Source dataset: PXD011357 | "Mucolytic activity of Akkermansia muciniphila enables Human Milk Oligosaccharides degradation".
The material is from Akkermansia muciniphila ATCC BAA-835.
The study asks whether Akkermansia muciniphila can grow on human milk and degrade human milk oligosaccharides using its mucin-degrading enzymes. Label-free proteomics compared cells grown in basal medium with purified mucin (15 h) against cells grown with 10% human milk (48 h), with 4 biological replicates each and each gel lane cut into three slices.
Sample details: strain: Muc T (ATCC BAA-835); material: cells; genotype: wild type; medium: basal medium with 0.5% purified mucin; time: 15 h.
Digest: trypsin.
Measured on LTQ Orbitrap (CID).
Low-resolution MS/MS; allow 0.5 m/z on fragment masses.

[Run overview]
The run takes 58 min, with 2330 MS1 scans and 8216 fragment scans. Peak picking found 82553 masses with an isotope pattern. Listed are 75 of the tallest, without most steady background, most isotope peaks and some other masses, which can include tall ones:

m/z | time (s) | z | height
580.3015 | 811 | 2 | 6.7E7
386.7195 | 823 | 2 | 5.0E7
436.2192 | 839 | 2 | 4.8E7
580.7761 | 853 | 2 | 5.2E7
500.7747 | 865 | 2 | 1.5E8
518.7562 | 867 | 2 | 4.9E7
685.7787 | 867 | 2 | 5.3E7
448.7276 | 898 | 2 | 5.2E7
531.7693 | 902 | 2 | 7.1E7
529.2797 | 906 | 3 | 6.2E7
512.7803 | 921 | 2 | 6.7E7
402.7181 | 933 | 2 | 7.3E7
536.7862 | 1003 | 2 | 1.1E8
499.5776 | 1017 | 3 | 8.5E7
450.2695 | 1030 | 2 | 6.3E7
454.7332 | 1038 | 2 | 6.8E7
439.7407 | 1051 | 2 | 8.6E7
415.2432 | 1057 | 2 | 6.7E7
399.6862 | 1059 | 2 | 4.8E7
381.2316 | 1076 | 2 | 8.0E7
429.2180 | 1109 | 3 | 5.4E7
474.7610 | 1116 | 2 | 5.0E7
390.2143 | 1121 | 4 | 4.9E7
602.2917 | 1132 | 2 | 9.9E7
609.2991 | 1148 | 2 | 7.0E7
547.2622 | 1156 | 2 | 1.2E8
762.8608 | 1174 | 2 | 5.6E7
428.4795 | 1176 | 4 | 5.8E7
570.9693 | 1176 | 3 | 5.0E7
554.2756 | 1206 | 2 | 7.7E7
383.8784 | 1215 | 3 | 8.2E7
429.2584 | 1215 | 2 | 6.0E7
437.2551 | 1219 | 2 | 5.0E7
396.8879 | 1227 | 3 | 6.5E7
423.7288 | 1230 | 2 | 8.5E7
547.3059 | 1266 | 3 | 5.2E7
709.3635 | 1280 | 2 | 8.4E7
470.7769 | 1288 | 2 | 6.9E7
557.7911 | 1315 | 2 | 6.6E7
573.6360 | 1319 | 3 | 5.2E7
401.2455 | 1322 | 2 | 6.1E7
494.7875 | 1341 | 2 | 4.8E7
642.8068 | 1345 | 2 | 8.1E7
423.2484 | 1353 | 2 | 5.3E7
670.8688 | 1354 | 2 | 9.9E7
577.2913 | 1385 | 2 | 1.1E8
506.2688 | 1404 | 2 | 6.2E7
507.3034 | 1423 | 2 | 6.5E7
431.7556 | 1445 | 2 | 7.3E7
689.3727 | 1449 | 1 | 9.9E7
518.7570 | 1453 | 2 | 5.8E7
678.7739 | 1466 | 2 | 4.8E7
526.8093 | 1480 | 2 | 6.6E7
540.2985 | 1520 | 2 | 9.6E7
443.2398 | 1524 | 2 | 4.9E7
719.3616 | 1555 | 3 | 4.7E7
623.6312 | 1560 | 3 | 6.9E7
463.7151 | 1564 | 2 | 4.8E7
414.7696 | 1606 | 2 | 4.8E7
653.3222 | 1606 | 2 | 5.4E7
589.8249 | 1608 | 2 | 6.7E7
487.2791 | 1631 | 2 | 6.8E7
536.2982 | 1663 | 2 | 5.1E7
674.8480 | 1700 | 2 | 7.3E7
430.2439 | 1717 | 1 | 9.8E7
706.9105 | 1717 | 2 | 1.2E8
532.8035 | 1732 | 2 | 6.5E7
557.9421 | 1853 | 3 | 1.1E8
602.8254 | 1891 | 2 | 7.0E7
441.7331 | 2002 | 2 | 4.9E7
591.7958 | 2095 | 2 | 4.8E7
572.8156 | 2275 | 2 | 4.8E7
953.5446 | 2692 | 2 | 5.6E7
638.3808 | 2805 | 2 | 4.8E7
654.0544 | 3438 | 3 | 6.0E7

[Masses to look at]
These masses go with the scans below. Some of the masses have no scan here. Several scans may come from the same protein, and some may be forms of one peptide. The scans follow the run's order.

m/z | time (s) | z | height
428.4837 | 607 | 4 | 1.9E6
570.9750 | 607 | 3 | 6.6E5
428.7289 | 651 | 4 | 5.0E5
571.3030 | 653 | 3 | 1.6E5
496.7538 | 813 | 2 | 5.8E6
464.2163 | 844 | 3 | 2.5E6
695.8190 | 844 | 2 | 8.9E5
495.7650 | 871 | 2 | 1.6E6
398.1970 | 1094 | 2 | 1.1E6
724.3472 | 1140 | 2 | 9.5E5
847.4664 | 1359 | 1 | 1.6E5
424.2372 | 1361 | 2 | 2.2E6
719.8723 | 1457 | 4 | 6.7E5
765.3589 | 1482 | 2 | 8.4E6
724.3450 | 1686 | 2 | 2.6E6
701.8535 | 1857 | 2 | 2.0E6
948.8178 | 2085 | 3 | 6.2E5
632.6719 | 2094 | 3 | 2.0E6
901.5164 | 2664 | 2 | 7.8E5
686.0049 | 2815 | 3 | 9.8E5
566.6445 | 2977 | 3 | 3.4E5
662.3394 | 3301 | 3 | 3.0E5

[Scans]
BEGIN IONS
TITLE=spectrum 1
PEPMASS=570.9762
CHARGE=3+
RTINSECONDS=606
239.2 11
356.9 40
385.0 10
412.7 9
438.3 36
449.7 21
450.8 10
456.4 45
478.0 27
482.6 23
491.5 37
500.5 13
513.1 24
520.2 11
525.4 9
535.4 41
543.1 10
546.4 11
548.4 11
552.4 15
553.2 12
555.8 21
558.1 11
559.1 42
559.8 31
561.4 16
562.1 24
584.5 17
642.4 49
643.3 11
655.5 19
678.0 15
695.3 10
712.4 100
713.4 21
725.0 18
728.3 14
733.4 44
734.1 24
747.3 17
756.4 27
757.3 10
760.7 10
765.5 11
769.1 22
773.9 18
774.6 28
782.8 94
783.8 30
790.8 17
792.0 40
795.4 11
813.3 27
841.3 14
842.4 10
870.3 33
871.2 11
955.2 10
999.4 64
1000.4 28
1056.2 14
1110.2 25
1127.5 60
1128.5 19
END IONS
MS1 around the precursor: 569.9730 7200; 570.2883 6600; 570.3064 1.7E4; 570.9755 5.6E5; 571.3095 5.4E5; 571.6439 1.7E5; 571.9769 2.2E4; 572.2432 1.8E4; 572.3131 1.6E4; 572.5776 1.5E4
Top hit: VREQENGGEGAKPLVK
Probability: 0.99
From: FtsX-like permease family protein (Amuc_0334, B2UMW7)
Peak assignments: 239.2 (b2-NH3), 385.0 (b3), 438.3 (y4-H2O), 449.7 (y9 2+), 456.4 (y4), 491.5 (b9-H2O 2+), 500.5 (b9 2+), 513.1 (b4), 535.4 (y11 2+), 584.5 (y5), 642.4 (b5), 643.3 (b5 isotope), 655.5 (y6), 712.4 (y7), 713.4 (y7 isotope), 728.3 (y14 2+ or a6), 733.4 (b14 2+), 756.4 (b6), 757.3 (b6 isotope), 782.8 (b15 2+), 795.4 (b7-H2O), 813.3 (b7), 870.3 (b8), 871.2 (b8 isotope), 999.4 (b9), 1000.4 (b9 isotope), 1127.5 (b11), 1128.5 (b11 isotope)

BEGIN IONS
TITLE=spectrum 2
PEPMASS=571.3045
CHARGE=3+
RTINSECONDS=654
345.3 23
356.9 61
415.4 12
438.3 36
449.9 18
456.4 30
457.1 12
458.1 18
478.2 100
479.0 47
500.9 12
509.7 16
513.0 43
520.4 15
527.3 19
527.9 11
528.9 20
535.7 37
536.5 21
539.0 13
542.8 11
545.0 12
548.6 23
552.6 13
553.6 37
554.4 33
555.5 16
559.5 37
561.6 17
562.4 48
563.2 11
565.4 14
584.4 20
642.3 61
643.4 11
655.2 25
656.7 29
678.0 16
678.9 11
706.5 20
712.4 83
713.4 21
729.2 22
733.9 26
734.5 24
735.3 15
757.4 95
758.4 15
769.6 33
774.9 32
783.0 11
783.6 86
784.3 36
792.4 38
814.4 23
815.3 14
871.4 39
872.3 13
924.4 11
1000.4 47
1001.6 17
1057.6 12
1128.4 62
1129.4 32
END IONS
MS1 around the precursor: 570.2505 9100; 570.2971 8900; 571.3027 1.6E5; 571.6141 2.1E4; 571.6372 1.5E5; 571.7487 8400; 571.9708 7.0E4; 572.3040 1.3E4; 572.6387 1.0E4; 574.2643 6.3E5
Against scan 1, this peptide measures about 0.98 Da heavier. Shared peaks include that scan's b5, b9 2+, y4, y5, y7, y9 2+ and y11 2+.
Top hit: VREQEN(deam)GGEGAKPLVK
Probability: 0.99
From: FtsX-like permease family protein (Amuc_0334, B2UMW7)
Peak assignments: 356.9 (y7 2+), 438.3 (y4-H2O), 449.9 (y9 2+), 456.4 (y4), 478.2 (y10 2+), 500.9 (b9 2+), 520.4 (b10-H2O 2+), 535.7 (y11 2+), 584.4 (y5), 642.3 (b5), 643.4 (b5 isotope), 712.4 (y7), 713.4 (y7 isotope), 729.2 (y14 2+), 733.9 (b14 2+), 757.4 (b6), 758.4 (b6 isotope), 783.6 (b15 2+), 814.4 (b7), 815.3 (b7 isotope), 871.4 (b8), 872.3 (b8 isotope), 1000.4 (b9), 1001.6 (b9 isotope), 1057.6 (b10), 1128.4 (b11), 1129.4 (b11 isotope)

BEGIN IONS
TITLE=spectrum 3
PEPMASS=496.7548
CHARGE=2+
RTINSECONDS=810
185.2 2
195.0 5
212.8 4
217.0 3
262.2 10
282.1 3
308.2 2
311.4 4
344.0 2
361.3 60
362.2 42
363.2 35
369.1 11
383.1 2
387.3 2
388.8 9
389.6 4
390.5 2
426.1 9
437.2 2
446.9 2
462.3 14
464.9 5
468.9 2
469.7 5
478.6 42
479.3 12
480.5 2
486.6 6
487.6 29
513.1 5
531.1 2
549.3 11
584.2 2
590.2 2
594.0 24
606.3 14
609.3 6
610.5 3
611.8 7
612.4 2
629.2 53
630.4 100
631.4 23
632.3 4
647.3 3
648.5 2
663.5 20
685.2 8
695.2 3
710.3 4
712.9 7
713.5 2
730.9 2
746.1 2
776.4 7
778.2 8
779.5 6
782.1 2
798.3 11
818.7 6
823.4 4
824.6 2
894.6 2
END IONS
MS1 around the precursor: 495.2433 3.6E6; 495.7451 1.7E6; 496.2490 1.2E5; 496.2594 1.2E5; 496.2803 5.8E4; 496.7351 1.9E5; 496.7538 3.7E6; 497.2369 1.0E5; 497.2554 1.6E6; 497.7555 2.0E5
Top hit: ESLGGSVTSR
Probability: 0.99
From: FtsX-like permease family protein (Amuc_0334, B2UMW7)
Peak assignments: 262.2 (y2), 363.2 (y3), 369.1 (b4-H2O), 387.3 (b4), 388.8 (y8 2+), 462.3 (y4), 487.6 (p-H2O 2+), 549.3 (y5), 606.3 (y6), 630.4 (b7), 631.4 (b7 isotope), 663.5 (y7), 713.5 (b8-H2O), 776.4 (y8)

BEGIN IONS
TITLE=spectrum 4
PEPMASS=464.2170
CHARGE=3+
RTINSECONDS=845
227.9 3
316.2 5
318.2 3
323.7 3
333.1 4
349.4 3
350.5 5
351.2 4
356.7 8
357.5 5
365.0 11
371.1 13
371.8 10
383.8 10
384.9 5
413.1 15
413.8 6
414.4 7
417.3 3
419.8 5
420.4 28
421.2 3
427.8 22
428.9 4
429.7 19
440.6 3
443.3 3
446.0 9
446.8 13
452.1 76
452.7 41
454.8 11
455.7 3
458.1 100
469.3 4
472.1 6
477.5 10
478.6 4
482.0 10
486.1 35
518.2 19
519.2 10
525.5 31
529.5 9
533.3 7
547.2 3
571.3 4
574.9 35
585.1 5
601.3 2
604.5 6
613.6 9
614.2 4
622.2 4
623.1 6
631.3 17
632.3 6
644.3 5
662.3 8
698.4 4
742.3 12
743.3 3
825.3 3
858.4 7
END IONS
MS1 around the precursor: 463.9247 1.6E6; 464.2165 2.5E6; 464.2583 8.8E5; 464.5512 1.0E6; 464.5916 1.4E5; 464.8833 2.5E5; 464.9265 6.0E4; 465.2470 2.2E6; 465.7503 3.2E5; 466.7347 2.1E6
Top hit: GHENYQELSTGR
Probability: 0.99
From: UDP-N-acetylmuramoyl-L-alanyl-D-glutamate--2,6-diaminopimelate ligase (murE, B2UPL3)
Peak assignments: 333.1 (y3), 365.0 (b6 2+), 420.4 (y4), 429.7 (b7 2+), 458.1 (p-H2O 3+), 477.5 (y8 2+ or b8-H2O 2+), 486.1 (b8 2+), 529.5 (b9 2+), 533.3 (y5), 601.3 (b5), 662.3 (y6), 858.4 (b7)

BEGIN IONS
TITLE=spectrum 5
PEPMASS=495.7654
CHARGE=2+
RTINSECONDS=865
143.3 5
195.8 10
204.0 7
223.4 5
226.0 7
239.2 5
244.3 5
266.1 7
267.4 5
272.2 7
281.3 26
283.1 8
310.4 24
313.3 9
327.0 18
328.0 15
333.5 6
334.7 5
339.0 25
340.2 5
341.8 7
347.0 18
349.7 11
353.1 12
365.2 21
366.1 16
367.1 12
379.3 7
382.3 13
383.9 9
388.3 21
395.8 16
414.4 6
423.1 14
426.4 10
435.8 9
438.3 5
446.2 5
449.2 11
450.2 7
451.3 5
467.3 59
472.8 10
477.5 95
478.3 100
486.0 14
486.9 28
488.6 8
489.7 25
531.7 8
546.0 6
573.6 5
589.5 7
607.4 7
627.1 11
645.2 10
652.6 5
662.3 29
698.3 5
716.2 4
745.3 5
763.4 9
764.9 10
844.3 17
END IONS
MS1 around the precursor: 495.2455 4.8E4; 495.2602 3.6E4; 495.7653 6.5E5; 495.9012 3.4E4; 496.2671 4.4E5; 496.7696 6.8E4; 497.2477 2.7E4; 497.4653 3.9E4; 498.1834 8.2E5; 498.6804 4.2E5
Top hit: no peptide assigned

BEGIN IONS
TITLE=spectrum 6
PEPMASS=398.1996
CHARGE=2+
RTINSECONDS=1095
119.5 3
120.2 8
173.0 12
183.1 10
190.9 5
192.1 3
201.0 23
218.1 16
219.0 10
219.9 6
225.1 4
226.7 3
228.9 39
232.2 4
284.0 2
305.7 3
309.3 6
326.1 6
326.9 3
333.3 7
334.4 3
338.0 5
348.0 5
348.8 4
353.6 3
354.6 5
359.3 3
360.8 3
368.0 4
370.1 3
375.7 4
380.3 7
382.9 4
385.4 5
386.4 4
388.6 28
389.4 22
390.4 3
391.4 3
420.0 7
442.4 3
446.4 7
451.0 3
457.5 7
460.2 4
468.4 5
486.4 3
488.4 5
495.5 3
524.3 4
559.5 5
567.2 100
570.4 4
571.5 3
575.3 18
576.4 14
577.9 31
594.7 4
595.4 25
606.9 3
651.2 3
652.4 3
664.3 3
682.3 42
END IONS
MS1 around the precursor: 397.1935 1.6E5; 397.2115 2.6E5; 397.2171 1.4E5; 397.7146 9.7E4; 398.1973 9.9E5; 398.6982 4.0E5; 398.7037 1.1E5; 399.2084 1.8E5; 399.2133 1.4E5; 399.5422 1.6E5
Top hit: IDFSDAK
Probability: 0.80
Could also be: another sequence or form [0.20]
From: UDP-N-acetylmuramoyl-L-alanyl-D-glutamate--2,6-diaminopimelate ligase (murE, B2UPL3), if the peptide is right
Peak assignments: 201.0 (a2 or y2-NH3), 218.1 (y2), 228.9 (b2), 567.2 (y5), 577.9 (b5), 664.3 (y6-H2O), 682.3 (y6)

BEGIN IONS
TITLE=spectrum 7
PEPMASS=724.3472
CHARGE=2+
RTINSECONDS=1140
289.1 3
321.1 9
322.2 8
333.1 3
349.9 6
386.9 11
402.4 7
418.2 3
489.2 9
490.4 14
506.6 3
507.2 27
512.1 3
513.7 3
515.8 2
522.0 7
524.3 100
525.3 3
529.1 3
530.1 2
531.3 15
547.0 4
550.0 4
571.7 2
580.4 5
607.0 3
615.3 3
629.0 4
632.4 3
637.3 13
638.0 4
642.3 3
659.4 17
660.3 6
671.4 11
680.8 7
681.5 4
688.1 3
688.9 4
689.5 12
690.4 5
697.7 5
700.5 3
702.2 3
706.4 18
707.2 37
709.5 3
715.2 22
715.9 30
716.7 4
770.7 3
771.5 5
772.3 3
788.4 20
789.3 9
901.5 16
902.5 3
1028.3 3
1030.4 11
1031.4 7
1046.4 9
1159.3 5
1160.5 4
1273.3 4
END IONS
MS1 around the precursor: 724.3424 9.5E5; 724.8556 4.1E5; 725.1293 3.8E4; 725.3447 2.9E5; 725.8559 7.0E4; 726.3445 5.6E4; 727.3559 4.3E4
Top hit: LSDAC(cam)IVTSDNPR
Probability: 0.90
From: UDP-N-acetylmuramoyl-L-alanyl-D-glutamate--2,6-diaminopimelate ligase (murE, B2UPL3)
Peak assignments: 529.1 (b5-H2O), 531.3 (y9 2+), 632.4 (a6), 642.3 (b6-H2O), 671.4 (y6-H2O), 689.5 (y6), 690.4 (y6 isotope), 715.2 (p-H2O 2+), 788.4 (y7), 789.3 (y7 isotope), 901.5 (y8), 902.5 (y8 isotope)

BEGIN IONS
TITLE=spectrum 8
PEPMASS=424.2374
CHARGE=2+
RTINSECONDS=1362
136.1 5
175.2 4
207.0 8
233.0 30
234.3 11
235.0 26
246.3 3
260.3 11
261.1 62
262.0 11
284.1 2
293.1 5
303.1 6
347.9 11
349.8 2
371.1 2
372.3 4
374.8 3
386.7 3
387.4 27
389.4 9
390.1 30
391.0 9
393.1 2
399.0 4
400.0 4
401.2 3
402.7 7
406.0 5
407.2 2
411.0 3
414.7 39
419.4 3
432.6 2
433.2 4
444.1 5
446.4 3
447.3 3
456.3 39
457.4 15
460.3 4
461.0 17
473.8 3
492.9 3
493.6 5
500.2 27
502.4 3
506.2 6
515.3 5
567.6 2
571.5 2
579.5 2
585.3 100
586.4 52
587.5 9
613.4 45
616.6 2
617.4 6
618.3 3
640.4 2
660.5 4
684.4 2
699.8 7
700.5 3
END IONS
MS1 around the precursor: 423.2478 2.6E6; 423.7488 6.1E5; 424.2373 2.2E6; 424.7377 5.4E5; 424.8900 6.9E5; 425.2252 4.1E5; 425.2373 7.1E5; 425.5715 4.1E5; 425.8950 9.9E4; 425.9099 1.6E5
Top hit: YAIIPDR
Probability: 0.95
From: UDP-N-acetylmuramoyl-L-alanyl-D-glutamate--2,6-diaminopimelate ligase (murE, B2UPL3)
Peak assignments: 207.0 (a2), 235.0 (b2), 414.7 (p-H2O 2+), 461.0 (b4), 500.2 (y4), 613.4 (y5), 684.4 (y6)

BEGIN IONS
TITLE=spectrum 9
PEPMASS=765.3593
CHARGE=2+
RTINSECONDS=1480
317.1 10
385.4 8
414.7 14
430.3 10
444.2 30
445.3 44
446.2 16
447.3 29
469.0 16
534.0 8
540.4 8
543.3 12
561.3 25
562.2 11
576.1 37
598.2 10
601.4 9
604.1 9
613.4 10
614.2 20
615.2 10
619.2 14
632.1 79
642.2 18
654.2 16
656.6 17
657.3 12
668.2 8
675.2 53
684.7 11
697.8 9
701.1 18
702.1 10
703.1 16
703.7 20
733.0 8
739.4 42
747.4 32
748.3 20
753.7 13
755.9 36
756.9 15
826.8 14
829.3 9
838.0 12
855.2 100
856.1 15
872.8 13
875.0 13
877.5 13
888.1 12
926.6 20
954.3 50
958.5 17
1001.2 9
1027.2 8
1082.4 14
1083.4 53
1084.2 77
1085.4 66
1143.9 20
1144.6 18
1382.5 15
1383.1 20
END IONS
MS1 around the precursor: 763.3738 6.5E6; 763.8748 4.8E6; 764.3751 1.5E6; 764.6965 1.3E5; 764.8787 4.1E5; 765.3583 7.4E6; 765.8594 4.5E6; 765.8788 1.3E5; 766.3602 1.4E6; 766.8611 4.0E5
Top hit: no peptide assigned

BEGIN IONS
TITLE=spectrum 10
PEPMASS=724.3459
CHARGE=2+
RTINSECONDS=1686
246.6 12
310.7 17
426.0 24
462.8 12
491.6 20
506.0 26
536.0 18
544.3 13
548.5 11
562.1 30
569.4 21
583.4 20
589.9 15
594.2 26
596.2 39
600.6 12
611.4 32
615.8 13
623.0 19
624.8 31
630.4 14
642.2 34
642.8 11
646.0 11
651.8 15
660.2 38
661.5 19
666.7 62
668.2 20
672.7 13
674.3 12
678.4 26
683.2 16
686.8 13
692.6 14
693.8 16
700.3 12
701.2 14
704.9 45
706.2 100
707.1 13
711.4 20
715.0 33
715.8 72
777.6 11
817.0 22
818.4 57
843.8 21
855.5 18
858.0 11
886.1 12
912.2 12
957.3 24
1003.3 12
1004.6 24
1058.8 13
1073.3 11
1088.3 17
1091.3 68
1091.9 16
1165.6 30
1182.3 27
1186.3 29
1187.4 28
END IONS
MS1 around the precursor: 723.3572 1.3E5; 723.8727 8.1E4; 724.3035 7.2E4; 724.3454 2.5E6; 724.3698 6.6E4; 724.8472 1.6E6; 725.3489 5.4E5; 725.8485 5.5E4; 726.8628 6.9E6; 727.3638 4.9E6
Top hit: EAGVSWVEVNDSR
Probability: 0.99
From: UDP-N-acetylmuramoyl-L-alanyl-D-glutamate--2,6-diaminopimelate ligase (murE, B2UPL3)
Peak assignments: 426.0 (b5-H2O), 596.2 (y10 2+), 630.4 (b6), 660.2 (y12 2+), 715.0 (p-H2O 2+), 818.4 (y7), 957.3 (b9), 1091.3 (y9), 1186.3 (b11)

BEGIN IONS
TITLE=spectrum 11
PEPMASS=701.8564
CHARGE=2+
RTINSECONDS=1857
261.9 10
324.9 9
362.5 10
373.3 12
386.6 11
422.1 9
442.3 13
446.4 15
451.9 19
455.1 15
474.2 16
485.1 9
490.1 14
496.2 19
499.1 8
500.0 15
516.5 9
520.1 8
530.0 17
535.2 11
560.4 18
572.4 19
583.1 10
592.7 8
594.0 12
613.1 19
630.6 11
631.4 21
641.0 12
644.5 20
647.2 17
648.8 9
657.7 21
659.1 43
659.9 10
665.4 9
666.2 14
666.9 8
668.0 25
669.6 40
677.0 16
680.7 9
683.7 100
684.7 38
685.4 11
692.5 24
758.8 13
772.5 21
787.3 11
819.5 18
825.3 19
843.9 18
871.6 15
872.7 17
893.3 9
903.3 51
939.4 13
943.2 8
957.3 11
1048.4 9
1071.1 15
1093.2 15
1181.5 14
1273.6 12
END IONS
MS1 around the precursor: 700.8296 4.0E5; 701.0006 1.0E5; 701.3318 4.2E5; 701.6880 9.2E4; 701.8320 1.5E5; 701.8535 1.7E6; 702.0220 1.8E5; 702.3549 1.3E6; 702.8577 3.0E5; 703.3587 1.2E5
Top hit: VGDDLMLVNPSSR
Probability: 0.99
From: FtsX-like permease family protein (Amuc_0334, B2UMW7)
Peak assignments: 446.4 (y4), 560.4 (y5), 631.4 (b6), 659.1 (y6), 772.5 (y7), 903.3 (y8)

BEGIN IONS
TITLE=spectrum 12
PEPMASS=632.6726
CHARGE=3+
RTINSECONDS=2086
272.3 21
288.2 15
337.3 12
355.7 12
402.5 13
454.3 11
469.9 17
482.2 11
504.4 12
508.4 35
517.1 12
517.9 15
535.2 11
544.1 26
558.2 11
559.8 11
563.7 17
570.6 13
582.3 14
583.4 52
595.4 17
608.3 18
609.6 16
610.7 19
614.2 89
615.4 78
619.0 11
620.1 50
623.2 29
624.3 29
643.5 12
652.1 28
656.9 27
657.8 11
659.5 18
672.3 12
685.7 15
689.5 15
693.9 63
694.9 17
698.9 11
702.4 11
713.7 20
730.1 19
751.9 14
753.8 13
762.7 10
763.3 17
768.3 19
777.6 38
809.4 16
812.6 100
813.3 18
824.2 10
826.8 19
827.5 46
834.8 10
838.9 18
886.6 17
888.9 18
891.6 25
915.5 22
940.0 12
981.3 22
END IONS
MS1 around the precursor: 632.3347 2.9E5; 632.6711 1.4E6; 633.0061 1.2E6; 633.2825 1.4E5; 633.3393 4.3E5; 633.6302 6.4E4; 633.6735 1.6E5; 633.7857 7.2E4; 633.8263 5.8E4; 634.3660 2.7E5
Top hit: LAASPLVETVNAAC(cam)QVPR
Probability: 0.99
From: FtsX-like permease family protein (Amuc_0334, B2UMW7)
Peak assignments: 535.2 (b6-H2O), 558.2 (y10 2+), 583.4 (b12 2+), 652.1 (b7), 672.3 (y12 2+), 730.1 (y6), 763.3 (b15 2+ or b8-H2O), 777.6 (y14 2+), 812.6 (b16 2+), 981.3 (b10)

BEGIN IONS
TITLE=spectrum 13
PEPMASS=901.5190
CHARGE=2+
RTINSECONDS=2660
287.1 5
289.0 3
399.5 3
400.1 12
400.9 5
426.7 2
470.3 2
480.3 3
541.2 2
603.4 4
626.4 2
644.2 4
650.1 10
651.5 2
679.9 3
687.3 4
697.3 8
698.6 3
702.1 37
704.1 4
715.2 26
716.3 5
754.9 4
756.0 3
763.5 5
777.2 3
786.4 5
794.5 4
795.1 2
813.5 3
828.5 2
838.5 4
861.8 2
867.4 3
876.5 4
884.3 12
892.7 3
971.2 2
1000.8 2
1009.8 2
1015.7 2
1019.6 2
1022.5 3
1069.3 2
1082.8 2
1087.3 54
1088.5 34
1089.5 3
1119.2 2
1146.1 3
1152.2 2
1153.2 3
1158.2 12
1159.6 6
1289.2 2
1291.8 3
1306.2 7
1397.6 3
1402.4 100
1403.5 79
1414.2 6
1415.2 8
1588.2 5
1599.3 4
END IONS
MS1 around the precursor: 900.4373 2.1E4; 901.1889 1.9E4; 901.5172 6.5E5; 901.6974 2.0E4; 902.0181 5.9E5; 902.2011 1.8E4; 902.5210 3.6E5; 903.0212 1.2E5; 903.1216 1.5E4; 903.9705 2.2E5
Top hit: ITGQPFAPNLIYVQLK
Probability: 0.99
From: FtsX-like permease family protein (Amuc_0334, B2UMW7)
Peak assignments: 400.1 (b4), 470.3 (y4-NH3), 626.4 (b6-H2O), 644.2 (b6), 650.1 (y5), 687.3 (a7), 697.3 (b7-H2O), 702.1 (y12 2+), 715.2 (b7), 716.3 (b7 isotope), 763.5 (y6), 795.1 (b8-NH3), 876.5 (y7), 1022.5 (b10-NH3), 1087.3 (y9), 1088.5 (y9 isotope), 1158.2 (y10), 1397.6 (b13-NH3), 1402.4 (y12), 1403.5 (y12 isotope)

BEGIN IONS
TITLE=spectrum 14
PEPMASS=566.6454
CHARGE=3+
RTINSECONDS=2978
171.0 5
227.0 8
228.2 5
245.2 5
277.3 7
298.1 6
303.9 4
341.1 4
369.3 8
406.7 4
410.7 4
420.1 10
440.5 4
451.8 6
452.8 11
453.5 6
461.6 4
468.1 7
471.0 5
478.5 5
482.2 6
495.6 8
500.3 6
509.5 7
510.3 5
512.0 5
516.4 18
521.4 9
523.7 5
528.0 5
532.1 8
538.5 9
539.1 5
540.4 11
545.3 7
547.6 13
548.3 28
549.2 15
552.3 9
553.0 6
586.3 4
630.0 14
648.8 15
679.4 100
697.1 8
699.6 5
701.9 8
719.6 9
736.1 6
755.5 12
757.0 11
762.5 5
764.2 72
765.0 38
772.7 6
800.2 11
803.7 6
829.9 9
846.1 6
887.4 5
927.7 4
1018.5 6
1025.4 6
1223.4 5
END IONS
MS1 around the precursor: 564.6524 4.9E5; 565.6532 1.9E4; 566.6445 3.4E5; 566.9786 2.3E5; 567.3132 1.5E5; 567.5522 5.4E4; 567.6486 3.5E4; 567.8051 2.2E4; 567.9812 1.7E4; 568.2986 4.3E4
Top hit: VAGIVSFPGWHWLTK
Probability: 0.99
From: FtsX-like permease family protein (Amuc_0334, B2UMW7)
Peak assignments: 171.0 (b2), 341.1 (b4), 440.5 (b5), 547.6 (y4), 586.3 (y9 2+), 630.0 (y10 2+), 679.4 (y11 2+), 736.1 (y12 2+), 755.5 (y13-H2O 2+), 764.2 (y13 2+), 800.2 (y14 2+)

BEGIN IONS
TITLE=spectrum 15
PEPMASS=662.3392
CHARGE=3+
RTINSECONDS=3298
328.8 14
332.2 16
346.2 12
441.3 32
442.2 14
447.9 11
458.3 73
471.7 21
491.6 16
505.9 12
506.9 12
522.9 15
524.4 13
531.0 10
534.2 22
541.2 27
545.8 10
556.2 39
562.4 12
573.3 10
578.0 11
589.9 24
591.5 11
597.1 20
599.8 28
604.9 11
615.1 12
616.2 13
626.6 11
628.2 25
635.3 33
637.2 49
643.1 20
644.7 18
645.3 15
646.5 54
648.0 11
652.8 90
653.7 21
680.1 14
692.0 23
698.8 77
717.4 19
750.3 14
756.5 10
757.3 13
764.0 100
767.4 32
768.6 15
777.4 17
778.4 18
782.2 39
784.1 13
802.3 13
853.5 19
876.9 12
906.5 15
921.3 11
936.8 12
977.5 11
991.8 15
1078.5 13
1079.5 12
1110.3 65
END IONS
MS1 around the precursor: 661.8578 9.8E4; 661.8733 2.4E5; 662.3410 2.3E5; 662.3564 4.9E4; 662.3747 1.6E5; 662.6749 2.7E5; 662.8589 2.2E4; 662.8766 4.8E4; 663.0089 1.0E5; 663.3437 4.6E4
Top hit: SEEPLSIISQIAAGMPEGR
Probability: 0.90
From: UDP-N-acetylmuramoyl-L-alanyl-D-glutamate--2,6-diaminopimelate ligase (murE, B2UPL3)
Peak assignments: 346.2 (b3), 458.3 (y4), 556.2 (b5), 599.8 (b11 2+), 635.3 (b12 2+), 646.5 (y6), 698.8 (b14 2+), 717.4 (y7), 756.5 (b7)

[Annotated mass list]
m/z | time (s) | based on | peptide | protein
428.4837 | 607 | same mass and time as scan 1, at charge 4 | VREQENGGEGAKPLVK | FtsX-like permease family protein (B2UMW7)
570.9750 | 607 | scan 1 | VREQENGGEGAKPLVK | FtsX-like permease family protein (B2UMW7)
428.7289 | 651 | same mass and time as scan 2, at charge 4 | VREQEN(deam)GGEGAKPLVK | FtsX-like permease family protein (B2UMW7)
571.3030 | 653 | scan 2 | VREQEN(deam)GGEGAKPLVK | FtsX-like permease family protein (B2UMW7)
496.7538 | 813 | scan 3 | ESLGGSVTSR | FtsX-like permease family protein (B2UMW7)
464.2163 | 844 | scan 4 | GHENYQELSTGR | murE
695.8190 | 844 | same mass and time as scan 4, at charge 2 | GHENYQELSTGR | murE
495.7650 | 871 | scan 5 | unknown | -
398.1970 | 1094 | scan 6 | IDFSDAK (uncertain) | murE, if the peptide is right
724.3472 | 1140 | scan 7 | LSDAC(cam)IVTSDNPR | murE
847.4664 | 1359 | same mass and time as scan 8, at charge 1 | YAIIPDR | murE
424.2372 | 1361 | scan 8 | YAIIPDR | murE
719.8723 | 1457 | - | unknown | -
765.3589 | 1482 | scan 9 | unknown | -
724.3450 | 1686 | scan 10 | EAGVSWVEVNDSR | murE
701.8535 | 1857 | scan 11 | VGDDLMLVNPSSR | FtsX-like permease family protein (B2UMW7)
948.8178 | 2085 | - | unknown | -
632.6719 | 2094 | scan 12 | LAASPLVETVNAAC(cam)QVPR | FtsX-like permease family protein (B2UMW7)
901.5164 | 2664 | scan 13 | ITGQPFAPNLIYVQLK | FtsX-like permease family protein (B2UMW7)
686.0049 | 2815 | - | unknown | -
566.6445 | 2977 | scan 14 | VAGIVSFPGWHWLTK | FtsX-like permease family protein (B2UMW7)
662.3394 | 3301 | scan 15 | SEEPLSIISQIAAGMPEGR | murE

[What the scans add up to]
- Scans 1, 2, 3, 11, 12, 13 and 14: 6 peptides of FtsX-like permease family protein (Amuc_0334, B2UMW7). These scans cover residues 88-105, 231-246, 657-669, 697-711, 771-786 and 791-800 of its 941 residues.
- Scans 4, 7, 8, 10 and 15: 5 peptides of UDP-N-acetylmuramoyl-L-alanyl-D-glutamate--2,6-diaminopimelate ligase (murE, B2UPL3). These scans cover residues 76-88, 405-443 and 466-477 of its 501 residues. Scan 6 may belong here too.